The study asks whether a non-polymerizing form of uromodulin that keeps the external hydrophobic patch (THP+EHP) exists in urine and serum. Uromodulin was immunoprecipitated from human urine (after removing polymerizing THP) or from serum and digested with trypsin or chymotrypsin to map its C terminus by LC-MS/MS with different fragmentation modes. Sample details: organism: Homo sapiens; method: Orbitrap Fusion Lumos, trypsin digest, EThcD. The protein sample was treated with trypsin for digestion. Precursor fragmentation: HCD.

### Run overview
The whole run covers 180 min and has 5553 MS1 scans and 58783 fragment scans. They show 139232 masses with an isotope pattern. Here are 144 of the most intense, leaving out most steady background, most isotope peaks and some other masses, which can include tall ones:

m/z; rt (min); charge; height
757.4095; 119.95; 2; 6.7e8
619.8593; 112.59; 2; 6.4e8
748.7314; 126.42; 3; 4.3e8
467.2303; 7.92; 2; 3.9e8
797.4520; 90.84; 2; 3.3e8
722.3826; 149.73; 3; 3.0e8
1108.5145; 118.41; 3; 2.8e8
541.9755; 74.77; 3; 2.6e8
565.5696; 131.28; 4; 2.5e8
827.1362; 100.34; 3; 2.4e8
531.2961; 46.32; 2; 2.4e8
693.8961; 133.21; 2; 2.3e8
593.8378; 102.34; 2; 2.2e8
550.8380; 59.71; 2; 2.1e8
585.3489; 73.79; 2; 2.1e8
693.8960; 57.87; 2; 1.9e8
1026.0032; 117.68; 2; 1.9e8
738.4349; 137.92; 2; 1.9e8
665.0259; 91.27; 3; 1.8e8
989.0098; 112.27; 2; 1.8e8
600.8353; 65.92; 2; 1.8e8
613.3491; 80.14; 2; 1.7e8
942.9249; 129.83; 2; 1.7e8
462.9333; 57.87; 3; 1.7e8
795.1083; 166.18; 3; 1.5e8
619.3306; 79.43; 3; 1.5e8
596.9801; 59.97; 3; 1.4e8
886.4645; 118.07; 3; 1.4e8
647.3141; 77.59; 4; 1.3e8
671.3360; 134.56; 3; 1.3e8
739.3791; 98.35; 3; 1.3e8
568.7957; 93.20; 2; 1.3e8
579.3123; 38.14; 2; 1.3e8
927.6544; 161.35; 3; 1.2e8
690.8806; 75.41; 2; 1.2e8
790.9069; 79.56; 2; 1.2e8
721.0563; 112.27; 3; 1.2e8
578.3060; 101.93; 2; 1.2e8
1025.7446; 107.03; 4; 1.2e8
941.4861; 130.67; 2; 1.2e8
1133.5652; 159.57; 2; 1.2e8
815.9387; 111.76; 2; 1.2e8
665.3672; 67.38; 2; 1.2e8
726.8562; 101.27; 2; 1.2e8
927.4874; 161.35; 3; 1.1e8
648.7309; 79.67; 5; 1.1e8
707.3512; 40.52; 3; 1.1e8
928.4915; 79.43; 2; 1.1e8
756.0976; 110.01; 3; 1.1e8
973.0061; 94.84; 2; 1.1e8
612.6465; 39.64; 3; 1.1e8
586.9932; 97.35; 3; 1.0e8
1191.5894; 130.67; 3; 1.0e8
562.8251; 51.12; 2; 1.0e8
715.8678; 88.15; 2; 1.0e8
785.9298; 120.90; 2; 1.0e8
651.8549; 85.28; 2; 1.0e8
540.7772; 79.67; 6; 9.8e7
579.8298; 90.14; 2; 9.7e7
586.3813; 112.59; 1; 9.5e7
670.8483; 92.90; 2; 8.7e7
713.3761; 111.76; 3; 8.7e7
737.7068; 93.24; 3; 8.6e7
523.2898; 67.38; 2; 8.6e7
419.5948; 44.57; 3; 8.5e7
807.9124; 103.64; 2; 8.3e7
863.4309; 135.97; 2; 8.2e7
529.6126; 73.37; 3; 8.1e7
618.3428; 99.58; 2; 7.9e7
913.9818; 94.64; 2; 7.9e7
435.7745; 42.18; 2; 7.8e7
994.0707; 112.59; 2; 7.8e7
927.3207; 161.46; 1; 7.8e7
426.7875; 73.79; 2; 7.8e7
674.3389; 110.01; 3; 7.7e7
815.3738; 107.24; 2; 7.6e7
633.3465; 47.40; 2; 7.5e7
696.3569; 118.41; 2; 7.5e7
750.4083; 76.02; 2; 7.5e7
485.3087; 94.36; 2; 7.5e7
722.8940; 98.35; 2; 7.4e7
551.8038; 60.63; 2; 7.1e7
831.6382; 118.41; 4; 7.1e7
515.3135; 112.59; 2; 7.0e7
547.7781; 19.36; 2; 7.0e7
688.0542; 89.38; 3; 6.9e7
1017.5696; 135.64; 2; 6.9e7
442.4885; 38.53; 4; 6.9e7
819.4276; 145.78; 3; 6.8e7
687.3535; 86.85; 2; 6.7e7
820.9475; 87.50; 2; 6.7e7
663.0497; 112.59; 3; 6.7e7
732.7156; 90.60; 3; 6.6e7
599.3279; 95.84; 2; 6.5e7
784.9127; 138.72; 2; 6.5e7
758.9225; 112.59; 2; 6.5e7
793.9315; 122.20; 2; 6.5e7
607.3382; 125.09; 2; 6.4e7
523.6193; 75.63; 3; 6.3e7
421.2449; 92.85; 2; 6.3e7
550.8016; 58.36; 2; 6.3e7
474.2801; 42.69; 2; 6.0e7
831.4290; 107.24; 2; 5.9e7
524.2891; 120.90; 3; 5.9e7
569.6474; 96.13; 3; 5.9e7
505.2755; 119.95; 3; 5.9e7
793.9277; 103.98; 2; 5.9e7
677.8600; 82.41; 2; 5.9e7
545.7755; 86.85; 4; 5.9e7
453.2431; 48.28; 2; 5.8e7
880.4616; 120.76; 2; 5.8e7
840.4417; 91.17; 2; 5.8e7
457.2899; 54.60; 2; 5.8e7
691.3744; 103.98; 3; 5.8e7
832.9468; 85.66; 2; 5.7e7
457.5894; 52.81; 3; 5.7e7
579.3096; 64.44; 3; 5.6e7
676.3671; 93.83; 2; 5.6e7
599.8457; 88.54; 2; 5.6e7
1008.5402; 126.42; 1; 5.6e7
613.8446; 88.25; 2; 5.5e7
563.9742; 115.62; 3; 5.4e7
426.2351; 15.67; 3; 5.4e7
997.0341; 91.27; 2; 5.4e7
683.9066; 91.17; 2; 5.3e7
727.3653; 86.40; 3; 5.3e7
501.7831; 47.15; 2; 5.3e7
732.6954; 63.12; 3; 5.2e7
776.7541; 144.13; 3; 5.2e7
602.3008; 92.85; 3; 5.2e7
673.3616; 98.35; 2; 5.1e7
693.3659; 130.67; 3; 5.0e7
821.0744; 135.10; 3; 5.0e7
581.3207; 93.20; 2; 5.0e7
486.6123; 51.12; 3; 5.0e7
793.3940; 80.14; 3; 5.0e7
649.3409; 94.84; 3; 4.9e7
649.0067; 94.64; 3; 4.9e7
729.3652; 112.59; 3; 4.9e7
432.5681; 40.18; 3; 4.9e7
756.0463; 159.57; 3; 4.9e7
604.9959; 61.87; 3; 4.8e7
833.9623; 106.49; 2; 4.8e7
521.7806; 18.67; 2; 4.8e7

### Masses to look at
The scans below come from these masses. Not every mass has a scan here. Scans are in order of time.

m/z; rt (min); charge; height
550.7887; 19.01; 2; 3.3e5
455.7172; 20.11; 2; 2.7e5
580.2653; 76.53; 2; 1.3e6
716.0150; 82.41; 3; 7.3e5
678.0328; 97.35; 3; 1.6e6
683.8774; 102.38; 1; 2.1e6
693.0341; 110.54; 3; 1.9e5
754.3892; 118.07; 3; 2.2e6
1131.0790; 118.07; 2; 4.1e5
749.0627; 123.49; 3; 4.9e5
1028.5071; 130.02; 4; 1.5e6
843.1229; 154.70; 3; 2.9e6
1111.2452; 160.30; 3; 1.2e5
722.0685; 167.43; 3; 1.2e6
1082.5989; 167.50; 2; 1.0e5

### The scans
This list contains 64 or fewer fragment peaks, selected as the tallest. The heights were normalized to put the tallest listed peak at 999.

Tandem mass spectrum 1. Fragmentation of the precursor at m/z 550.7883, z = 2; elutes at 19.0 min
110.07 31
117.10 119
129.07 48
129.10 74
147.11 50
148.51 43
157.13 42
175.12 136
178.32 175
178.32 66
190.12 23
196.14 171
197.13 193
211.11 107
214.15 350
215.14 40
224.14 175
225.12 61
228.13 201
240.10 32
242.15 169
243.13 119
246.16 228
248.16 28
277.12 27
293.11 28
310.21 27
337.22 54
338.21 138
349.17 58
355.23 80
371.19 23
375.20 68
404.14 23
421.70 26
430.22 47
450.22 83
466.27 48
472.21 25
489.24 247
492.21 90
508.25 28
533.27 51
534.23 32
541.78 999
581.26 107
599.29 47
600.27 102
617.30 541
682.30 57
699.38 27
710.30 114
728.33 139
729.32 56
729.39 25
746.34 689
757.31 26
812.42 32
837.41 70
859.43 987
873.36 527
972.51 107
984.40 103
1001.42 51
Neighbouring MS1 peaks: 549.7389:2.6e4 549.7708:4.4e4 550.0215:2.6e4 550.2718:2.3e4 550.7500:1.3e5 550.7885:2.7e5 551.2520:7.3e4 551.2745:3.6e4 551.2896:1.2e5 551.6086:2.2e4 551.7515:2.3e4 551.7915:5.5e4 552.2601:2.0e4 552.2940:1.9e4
Matched peaks:
m/z 175.12: y1
m/z 214.15: a2
m/z 215.14: int(LE-28)
m/z 224.14: b2-18
m/z 225.12: b2-17
m/z 242.15: b2
m/z 243.13: int(LE)
m/z 246.16: y2
m/z 337.22: b3-18
m/z 338.21: b3-17
m/z 355.23: b3
m/z 371.19: int(LEQ)
m/z 375.20: y3
m/z 421.70: y7-17^2
m/z 430.22: y7^2
m/z 466.27: b4-18
m/z 472.21: y4-17
m/z 489.24: y4
m/z 541.78: precursor-18^2
m/z 599.29: y5-18
m/z 600.27: y5-17
m/z 617.30: y5
m/z 728.33: y6-18
m/z 729.32: y6-17
m/z 746.34: y6
m/z 837.41: b7-18
m/z 859.43: y7
m/z 972.51: y8
Possible sequences: {"QLLEQNEAR": "almost certain, 99%"}

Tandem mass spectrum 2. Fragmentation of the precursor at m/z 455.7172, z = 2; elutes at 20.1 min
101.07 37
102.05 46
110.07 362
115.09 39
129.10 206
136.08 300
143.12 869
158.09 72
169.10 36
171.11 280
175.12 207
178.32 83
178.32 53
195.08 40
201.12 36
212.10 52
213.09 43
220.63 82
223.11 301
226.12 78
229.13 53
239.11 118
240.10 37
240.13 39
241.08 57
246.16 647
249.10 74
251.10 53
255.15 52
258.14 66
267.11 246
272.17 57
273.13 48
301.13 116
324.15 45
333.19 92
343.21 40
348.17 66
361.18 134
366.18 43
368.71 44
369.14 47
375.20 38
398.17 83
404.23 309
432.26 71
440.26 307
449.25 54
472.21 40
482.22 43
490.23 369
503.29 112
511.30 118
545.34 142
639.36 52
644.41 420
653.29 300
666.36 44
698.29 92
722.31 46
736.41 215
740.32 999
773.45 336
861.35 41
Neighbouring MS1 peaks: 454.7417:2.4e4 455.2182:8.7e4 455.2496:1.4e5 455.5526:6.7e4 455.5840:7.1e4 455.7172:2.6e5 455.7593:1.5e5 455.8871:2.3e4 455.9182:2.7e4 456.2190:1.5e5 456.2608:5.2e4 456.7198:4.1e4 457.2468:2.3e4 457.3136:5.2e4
Matched peaks:
m/z 102.05: immonium E
m/z 136.08: immonium Y
m/z 143.12: a2
m/z 158.09: y1-17
m/z 171.11: b2
m/z 175.12: y1
m/z 201.12: int(LS)
m/z 223.11: int(SY-28)
m/z 229.13: y2-17
m/z 240.13: b3-18
m/z 246.16: y2
m/z 251.10: int(SY)
m/z 258.14: b3
m/z 361.18: y3
m/z 472.21: y4-18
m/z 490.23: y4
m/z 653.29: y5
m/z 722.31: y6-18
m/z 740.32: y6
Possible sequences: {"GLSYEDAR": "almost certain, 99%"}

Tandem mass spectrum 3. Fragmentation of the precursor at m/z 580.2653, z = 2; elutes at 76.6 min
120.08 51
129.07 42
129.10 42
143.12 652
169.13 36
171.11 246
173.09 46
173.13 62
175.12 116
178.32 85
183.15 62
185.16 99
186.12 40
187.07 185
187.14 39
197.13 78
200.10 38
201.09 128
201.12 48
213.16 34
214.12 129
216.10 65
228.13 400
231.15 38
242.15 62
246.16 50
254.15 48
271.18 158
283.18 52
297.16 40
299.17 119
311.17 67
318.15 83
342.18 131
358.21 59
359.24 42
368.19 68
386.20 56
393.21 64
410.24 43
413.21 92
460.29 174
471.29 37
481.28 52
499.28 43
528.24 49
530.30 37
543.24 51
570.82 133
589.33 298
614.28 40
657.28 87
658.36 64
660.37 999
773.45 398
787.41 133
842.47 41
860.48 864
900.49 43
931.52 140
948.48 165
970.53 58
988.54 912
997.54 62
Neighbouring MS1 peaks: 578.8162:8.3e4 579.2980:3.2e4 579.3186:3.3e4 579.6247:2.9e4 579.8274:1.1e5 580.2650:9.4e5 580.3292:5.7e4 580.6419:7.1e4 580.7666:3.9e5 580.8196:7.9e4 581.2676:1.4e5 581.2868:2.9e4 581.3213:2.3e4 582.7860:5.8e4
Matched peaks:
m/z 186.12: a2
m/z 187.07: y2-18
m/z 214.12: b2
m/z 342.18: b3
m/z 413.21: b4
m/z 528.24: b5
m/z 614.28: y6-18
m/z 657.28: b6
Possible sequences: {"[Carbamyl]-GLQADEVQAEG": "about even, 40%"}

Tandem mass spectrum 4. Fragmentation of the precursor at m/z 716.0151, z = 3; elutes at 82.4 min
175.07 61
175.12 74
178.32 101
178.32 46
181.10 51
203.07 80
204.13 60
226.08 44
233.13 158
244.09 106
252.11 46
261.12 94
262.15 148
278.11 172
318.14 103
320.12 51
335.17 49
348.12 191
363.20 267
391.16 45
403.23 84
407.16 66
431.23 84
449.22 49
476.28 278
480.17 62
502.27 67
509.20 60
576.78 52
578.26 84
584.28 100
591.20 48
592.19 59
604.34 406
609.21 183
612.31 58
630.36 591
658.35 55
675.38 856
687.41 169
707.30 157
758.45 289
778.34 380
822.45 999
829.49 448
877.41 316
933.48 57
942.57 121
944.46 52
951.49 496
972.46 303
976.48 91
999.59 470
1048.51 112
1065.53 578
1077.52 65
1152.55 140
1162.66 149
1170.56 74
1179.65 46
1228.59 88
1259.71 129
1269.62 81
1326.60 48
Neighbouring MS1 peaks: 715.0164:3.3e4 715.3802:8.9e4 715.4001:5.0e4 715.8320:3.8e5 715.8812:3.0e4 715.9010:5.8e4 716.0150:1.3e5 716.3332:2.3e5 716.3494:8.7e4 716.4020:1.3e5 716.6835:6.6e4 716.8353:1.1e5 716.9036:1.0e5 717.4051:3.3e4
Matched peaks:
m/z 204.13: y2
m/z 318.14: y3-17
m/z 335.17: y3
m/z 449.22: y4
m/z 576.78: b11-18^2
m/z 578.26: y5
m/z 584.28: b5
m/z 707.30: y6
m/z 778.34: y7
m/z 877.41: y8
m/z 944.46: a9
m/z 972.46: b9
m/z 976.48: y9
m/z 1077.52: y10
m/z 1152.55: b11-18
m/z 1170.56: b11
m/z 1269.62: b12
Possible sequences: {"FADIHPAGYPTVVAEENMGK": "almost certain, 99%"}
Another precursor seems to contribute: DSYNEFAQLTSR (2+), giving y1 175.12, b2 203.07, y2 262.15, y3 363.20, y4 476.28, b4 480.17, y5 604.34, b5 609.21, y6 675.38, y7 822.45, y8 951.49, y9 1065.53, y10 1228.59

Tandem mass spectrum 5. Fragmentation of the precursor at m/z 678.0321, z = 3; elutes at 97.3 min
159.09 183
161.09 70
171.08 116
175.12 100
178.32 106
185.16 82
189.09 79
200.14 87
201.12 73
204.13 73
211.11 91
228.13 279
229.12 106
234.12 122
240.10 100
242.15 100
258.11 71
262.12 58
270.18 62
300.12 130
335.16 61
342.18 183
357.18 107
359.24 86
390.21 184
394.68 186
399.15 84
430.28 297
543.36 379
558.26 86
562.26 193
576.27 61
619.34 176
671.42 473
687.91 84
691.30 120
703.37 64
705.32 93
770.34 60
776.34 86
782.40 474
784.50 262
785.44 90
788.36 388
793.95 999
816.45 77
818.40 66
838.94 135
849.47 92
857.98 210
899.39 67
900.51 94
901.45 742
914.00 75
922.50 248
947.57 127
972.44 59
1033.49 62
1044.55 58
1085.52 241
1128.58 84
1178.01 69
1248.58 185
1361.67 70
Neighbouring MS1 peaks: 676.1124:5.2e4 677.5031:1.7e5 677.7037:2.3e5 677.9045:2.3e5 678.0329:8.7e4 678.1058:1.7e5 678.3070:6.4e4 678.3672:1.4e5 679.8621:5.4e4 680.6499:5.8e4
Matched peaks:
m/z 161.09: a2
m/z 171.08: b2-18
m/z 175.12: y1
m/z 189.09: b2
m/z 240.10: int(EQ-18)
m/z 242.15: int(LQ)
m/z 258.11: int(EQ)
m/z 300.12: b3-18
m/z 359.24: y3
m/z 430.28: y4
m/z 543.36: y5
m/z 671.42: y6
m/z 687.91: y12^2
m/z 784.50: y7
m/z 785.44: y14-17^2
m/z 793.95: y14^2
m/z 849.47: y15-17^2
m/z 857.98: y15^2
m/z 914.00: y16-17^2
m/z 922.50: y16^2
m/z 947.57: y8
m/z 972.44: b9
m/z 1085.52: b10
m/z 1248.58: b11
m/z 1361.67: b12
Possible sequences: {"STEQPDRTGLYLQLAALR": "almost certain, 99%"}
Another precursor seems to contribute: NLNIPFVGPDNR (2+), giving b2 228.13, b3 342.18, y5 558.26, y8 901.45, y10 1128.58

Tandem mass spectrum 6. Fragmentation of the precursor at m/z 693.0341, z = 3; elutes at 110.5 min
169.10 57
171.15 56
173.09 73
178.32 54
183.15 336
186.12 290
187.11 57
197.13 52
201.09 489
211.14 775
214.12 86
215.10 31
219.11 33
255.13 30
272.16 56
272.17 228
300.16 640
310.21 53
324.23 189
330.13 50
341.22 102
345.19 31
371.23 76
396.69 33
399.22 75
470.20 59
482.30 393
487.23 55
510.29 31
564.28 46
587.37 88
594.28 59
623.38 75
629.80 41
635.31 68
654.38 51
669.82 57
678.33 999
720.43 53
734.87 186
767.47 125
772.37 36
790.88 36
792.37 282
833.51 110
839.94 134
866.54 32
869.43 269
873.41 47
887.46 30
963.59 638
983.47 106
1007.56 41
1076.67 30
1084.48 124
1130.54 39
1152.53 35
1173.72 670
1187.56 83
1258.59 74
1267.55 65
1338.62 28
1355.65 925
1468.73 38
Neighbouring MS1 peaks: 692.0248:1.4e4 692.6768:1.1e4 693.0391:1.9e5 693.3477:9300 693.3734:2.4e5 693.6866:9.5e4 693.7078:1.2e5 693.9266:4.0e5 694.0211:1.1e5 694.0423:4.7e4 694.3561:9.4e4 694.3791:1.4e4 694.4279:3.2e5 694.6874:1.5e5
Matched peaks:
m/z 169.10: int(PA)
m/z 173.09: a2
m/z 183.15: int(PL-28)
m/z 197.13: int(VP)
m/z 201.09: b2
m/z 211.14: int(PL)
m/z 272.16: a3
m/z 272.17: y2
m/z 300.16: b3
m/z 310.21: int(VPL)
m/z 324.23: int(PLI)
m/z 371.23: a4
m/z 399.22: b4
m/z 487.23: int(PAGFN)
m/z 564.28: y4
m/z 594.28: y10^2
m/z 629.80: y11^2
m/z 635.31: y5
m/z 669.82: y12-17^2
m/z 678.33: y12^2
m/z 734.87: y13^2
m/z 772.37: y6
m/z 839.94: y15^2
m/z 869.43: y7
m/z 983.47: y8
m/z 1130.54: y9
m/z 1187.56: y10
m/z 1258.59: y11
m/z 1338.62: y12-17
m/z 1355.65: y12
m/z 1468.73: y13
Possible sequences: {"AEVVPLIPAGFNPHAYEPR": "almost certain, 99%"}

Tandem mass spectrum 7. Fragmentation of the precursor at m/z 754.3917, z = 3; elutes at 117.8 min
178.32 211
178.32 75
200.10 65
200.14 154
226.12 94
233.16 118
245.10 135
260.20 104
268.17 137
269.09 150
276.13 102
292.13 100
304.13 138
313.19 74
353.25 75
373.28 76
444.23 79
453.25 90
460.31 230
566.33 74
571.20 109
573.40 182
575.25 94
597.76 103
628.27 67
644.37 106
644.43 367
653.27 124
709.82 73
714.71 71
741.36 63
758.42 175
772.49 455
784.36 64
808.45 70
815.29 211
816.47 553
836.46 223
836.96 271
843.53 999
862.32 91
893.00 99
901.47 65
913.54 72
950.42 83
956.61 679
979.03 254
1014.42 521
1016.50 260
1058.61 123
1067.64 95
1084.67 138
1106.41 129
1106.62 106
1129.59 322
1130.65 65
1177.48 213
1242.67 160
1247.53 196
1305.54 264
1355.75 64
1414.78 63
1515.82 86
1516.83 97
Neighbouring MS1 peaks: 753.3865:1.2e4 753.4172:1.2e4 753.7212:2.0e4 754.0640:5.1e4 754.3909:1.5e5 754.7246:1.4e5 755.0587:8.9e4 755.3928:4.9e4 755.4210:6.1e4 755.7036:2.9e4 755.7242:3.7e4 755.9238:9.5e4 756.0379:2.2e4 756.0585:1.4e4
Matched peaks:
m/z 200.10: int(AQ)
m/z 200.14: b2
m/z 226.12: int(PQ)
m/z 245.10: int(PM[Oxidation])
m/z 260.20: y2
m/z 292.13: int(YQ)
m/z 313.19: int(QLA)
m/z 373.28: y3
m/z 444.23: b4
m/z 460.31: y4
m/z 571.20: int(PQDDD)
m/z 573.40: y5
m/z 644.43: y6
m/z 653.27: b11^2
m/z 709.82: b12^2
m/z 772.49: y7
m/z 784.36: b7
m/z 843.53: y8
m/z 950.42: b9-64
m/z 956.61: y9
m/z 1014.42: b9
m/z 1067.64: y10-17
m/z 1084.67: y10
m/z 1177.48: b10
m/z 1305.54: b11
Possible sequences: {"AKPM[Oxidation]PQDDDYQLAQALSLLK": "almost certain, 98%"}

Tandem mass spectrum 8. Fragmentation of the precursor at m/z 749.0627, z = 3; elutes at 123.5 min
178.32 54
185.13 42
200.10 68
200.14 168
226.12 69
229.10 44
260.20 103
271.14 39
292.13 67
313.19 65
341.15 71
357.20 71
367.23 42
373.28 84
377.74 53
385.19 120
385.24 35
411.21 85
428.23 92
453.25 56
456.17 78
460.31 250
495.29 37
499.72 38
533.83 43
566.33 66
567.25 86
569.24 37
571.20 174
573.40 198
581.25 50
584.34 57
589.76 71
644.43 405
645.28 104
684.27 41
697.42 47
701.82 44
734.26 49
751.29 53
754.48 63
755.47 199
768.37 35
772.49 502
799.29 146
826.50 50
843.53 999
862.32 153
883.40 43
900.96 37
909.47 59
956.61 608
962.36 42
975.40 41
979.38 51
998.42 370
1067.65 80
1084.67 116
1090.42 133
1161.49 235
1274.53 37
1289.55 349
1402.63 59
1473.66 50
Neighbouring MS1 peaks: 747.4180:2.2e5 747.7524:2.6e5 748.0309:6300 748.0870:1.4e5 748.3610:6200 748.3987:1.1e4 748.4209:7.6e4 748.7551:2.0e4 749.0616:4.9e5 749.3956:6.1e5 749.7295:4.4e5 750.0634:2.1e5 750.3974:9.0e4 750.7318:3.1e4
Compared with scan 7, this peptide measures about 15.99 Da lighter. Recurring here: that scan's y3, y4, y5, y6, y7, y8, y9 and y10. Moved by the same mass: that scan's b4 to 428.23, b7 to 768.37, b9 to 998.42, b10 to 1161.49, b11 to 1289.55.
Matched peaks:
m/z 185.13: int(LA)
m/z 200.10: int(AQ)
m/z 200.14: b2
m/z 226.12: int(PQ)
m/z 229.10: int(PM)
m/z 260.20: y2
m/z 271.14: int(AQA)
m/z 292.13: int(YQ)
m/z 313.19: int(QLA)
m/z 341.15: int(PQD)
m/z 357.20: int(KPM)
m/z 373.28: y3
m/z 377.74: y7-18^2
m/z 385.24: int(ALSL)
m/z 411.21: b4-17
m/z 428.23: b4
m/z 456.17: int(PQDD)
m/z 460.31: y4
m/z 499.72: b9^2
m/z 533.83: y10-18^2
m/z 569.24: int(PMPQD)
m/z 571.20: int(PQDDD)
m/z 573.40: y5
m/z 581.25: b10^2
m/z 644.43: y6
m/z 645.28: b11^2
m/z 684.27: int(PMPQDD)
m/z 701.82: b12^2
m/z 734.26: int(PQDDDY)
m/z 754.48: y7-18
m/z 755.47: y7-17
m/z 768.37: b7
m/z 772.49: y7
m/z 826.50: y8-17
m/z 843.53: y8
m/z 883.40: b8
m/z 900.96: y16-17^2
m/z 909.47: y16^2
m/z 956.61: y9
m/z 998.42: b9
m/z 1067.65: y10-17
m/z 1084.67: y10
m/z 1161.49: b10
m/z 1289.55: b11
m/z 1402.63: b12
m/z 1473.66: b13
Possible sequences: {"AKPMPQDDDYQLAQALSLLK": "highly likely, 90%"}

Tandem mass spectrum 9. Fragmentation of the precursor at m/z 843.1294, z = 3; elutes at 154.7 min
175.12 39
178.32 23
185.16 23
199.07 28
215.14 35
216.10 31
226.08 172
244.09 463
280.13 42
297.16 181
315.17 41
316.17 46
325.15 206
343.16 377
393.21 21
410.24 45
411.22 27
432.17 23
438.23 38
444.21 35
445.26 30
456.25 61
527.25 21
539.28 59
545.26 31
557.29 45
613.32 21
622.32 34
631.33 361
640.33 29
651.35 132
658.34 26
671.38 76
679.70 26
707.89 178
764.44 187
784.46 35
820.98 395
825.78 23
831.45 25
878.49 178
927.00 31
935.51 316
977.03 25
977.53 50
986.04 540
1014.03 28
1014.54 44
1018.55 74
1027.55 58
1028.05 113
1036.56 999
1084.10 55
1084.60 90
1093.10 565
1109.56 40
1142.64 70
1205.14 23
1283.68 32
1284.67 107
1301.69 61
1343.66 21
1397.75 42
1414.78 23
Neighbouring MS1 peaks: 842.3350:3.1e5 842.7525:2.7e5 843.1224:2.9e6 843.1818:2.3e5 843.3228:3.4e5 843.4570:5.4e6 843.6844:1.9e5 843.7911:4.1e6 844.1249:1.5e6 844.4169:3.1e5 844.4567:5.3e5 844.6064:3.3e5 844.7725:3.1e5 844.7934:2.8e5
Matched peaks:
m/z 175.12: y1
m/z 215.14: int(LT)
m/z 216.10: a2
m/z 226.08: b2-18
m/z 244.09: b2
m/z 315.17: a3
m/z 316.17: y5^2
m/z 325.15: b3-18
m/z 343.16: b3
m/z 432.17: int(TTND)
m/z 438.23: b4-18
m/z 444.21: int(TNDL)
m/z 445.26: y3
m/z 456.25: b4
m/z 539.28: b5-18
m/z 557.29: b5
m/z 613.32: y5-18
m/z 631.33: y5
m/z 640.33: b6-18
m/z 651.35: y11^2
m/z 658.34: b6
m/z 671.38: int(PVFVLD)
m/z 707.89: y12^2
m/z 764.44: y13^2
m/z 820.98: y14^2
m/z 878.49: y15^2
m/z 927.00: y16-17^2
m/z 935.51: y16^2
m/z 977.03: y17-18^2
m/z 977.53: y17-17^2
m/z 986.04: y17^2
m/z 1027.55: y18-18^2
m/z 1028.05: y18-17^2
m/z 1036.56: y18^2
m/z 1084.10: y19-18^2
m/z 1084.60: y19-17^2
m/z 1093.10: y19^2
m/z 1142.64: y20^2
m/z 1283.68: y11-18
m/z 1284.67: y11-17
m/z 1301.69: y11
m/z 1397.75: y12-17
m/z 1414.78: y12
Possible sequences: {"ENVLTTNDLILPVFVLDGENRR": "highly likely, 90%"}

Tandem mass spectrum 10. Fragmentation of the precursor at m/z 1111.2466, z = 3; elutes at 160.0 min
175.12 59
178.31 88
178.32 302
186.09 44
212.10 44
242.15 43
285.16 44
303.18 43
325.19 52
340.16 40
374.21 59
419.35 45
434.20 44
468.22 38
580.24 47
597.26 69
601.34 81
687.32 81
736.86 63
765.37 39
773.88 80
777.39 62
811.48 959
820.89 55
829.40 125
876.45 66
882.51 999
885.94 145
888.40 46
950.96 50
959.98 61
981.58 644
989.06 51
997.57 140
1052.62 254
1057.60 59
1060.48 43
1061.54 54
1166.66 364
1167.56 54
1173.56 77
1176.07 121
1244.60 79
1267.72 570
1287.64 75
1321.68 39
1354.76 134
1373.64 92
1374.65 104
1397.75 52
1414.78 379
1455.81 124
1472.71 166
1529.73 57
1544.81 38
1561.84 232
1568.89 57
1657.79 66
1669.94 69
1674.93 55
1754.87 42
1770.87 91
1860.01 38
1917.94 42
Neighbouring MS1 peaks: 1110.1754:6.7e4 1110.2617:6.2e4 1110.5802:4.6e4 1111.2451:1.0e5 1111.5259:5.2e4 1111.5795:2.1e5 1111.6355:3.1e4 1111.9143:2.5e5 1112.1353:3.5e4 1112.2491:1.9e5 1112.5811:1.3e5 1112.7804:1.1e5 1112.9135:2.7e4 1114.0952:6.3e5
Matched peaks:
m/z 175.12: y1
m/z 186.09: int(AN)
m/z 242.15: int(QL)
m/z 285.16: int(VGQ)
m/z 303.18: y2
m/z 325.19: int(PIN)
m/z 340.16: b4
m/z 374.21: y3
m/z 434.20: int(FTNA)
m/z 468.22: b5
m/z 580.24: b6-17
m/z 597.26: b6
m/z 601.34: y5
m/z 687.32: b14^2
m/z 736.86: b15^2
m/z 765.37: b16^2
m/z 811.48: y7
m/z 820.89: b17-17^2
m/z 829.40: b17^2
m/z 882.51: y8
m/z 885.94: b18^2
m/z 888.40: b9
m/z 950.96: b19-17^2
m/z 981.58: y9
m/z 1052.62: y10
m/z 1060.48: b11
m/z 1166.66: y11
m/z 1167.56: b23-17^2
m/z 1173.56: b12
m/z 1176.07: b23^2
m/z 1244.60: b13
m/z 1267.72: y12
m/z 1373.64: b14
m/z 1374.65: b14+i
m/z 1397.75: y13-17
m/z 1414.78: y13
m/z 1472.71: b15
m/z 1529.73: b16
m/z 1544.81: y14-17
m/z 1561.84: y14
m/z 1657.79: b17
m/z 1674.93: y15
m/z 1770.87: b18
m/z 1860.01: y17
m/z 1917.94: b19
Possible sequences: {"GPANQEPGHATLAEVGQLFFTNAVAPINLAQR": "almost certain, 99%"}

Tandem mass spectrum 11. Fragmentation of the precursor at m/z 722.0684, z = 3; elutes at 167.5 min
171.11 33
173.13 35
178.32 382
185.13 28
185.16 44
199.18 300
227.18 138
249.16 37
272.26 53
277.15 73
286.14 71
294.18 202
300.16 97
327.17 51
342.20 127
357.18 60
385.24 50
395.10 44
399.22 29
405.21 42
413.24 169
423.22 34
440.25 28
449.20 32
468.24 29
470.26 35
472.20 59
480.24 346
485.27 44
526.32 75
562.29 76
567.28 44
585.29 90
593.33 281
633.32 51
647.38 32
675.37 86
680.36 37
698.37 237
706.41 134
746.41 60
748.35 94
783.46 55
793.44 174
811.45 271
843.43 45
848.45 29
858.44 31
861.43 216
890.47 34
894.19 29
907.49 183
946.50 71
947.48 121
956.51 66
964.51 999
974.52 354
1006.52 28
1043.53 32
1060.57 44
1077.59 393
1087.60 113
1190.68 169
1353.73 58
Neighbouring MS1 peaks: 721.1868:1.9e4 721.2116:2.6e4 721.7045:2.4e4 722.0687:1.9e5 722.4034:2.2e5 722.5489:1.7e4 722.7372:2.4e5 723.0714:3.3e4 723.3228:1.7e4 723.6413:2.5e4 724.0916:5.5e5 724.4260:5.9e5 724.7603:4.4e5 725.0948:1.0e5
Matched peaks:
m/z 171.11: int(IG)
m/z 185.13: int(AI)
m/z 199.18: a2
m/z 227.18: b2
m/z 277.15: y2-17
m/z 286.14: int(IGD)
m/z 294.18: y2
m/z 300.16: int(LDA)
m/z 342.20: b3
m/z 357.18: int(DAIG)
m/z 385.24: a4
m/z 399.22: int(IGDL)
m/z 405.21: y3-18
m/z 413.24: b4
m/z 423.22: y3
m/z 449.20: int(GDLY)
m/z 480.24: y4
m/z 526.32: b5
m/z 593.33: y5
m/z 680.36: b7-18
m/z 698.37: b7
m/z 706.41: y6
m/z 783.46: a8
m/z 793.44: y7
m/z 811.45: b8
m/z 890.47: y8-17
m/z 907.49: y8
m/z 946.50: y9-18
m/z 947.48: y9-17
m/z 956.51: b9-18
m/z 964.51: y9
m/z 974.52: b9
m/z 1060.57: y10-17
m/z 1077.59: y10
m/z 1087.60: b10
m/z 1190.68: y11
m/z 1353.73: y12
Possible sequences: {"ILDAIGDLYLLGNSLIGEFK": "almost certain, 99%"}

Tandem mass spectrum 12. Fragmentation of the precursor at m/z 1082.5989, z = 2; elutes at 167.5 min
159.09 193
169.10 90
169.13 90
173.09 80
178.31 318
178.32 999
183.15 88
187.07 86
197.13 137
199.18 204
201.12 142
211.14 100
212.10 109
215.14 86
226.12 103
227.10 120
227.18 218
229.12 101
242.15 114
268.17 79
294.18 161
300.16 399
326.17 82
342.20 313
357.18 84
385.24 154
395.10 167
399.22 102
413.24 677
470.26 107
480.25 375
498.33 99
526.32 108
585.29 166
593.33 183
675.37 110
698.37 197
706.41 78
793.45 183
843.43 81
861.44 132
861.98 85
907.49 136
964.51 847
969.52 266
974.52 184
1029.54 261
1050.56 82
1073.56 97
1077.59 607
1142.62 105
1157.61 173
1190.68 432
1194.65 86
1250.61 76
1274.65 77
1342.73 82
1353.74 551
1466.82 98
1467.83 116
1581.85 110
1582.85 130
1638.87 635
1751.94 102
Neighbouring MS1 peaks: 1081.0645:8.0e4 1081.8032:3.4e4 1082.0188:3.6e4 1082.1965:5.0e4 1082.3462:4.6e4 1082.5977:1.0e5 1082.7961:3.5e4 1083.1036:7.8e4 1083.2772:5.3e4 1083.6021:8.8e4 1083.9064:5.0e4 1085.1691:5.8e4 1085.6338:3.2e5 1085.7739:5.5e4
Same neutral mass as scan 11, in a different charge state and at about the same time. The peaks in common include scan 11's y5, y6, y7, y8, y9, y10, y11 and y12.
Matched peaks:
m/z 187.07: int(DA)
m/z 199.18: a2
m/z 201.12: int(SL)
m/z 227.18: b2
m/z 229.12: int(LD)
m/z 242.15: int(AIG)
m/z 294.18: y2
m/z 300.16: int(LDA)
m/z 342.20: b3
m/z 357.18: int(DAIG)
m/z 385.24: a4
m/z 399.22: int(IGDL)
m/z 413.24: b4
m/z 480.25: y4
m/z 498.33: a5
m/z 526.32: b5
m/z 593.33: y5
m/z 698.37: b7
m/z 706.41: y6
m/z 793.45: y7
m/z 907.49: y8
m/z 964.51: y9
m/z 969.52: y18^2
m/z 974.52: b9
m/z 1077.59: y10
m/z 1190.68: y11
m/z 1353.74: y12
m/z 1466.82: y13
m/z 1467.83: y13+i
m/z 1581.85: y14
m/z 1582.85: y14+i
m/z 1638.87: y15
m/z 1751.94: y16
Possible sequences: {"ILDAIGDLYLLGNSLIGEFK": "almost certain, 99%"}

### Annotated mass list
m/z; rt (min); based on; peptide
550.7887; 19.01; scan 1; QLLEQNEAR
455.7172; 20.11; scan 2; GLSYEDAR
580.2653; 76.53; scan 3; [Carbamyl]-GLQADEVQAEG (only a guess)
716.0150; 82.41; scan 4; FADIHPAGYPTVVAEENMGK
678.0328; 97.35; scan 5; STEQPDRTGLYLQLAALR
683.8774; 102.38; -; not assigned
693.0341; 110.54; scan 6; AEVVPLIPAGFNPHAYEPR
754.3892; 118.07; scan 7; AKPM[Oxidation]PQDDDYQLAQALSLLK
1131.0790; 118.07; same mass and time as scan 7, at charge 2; AKPM[Oxidation]PQDDDYQLAQALSLLK
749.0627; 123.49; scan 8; AKPMPQDDDYQLAQALSLLK
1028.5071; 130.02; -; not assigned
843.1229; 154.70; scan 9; ENVLTTNDLILPVFVLDGENRR
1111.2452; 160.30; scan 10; GPANQEPGHATLAEVGQLFFTNAVAPINLAQR
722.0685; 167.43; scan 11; ILDAIGDLYLLGNSLIGEFK
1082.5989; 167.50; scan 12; ILDAIGDLYLLGNSLIGEFK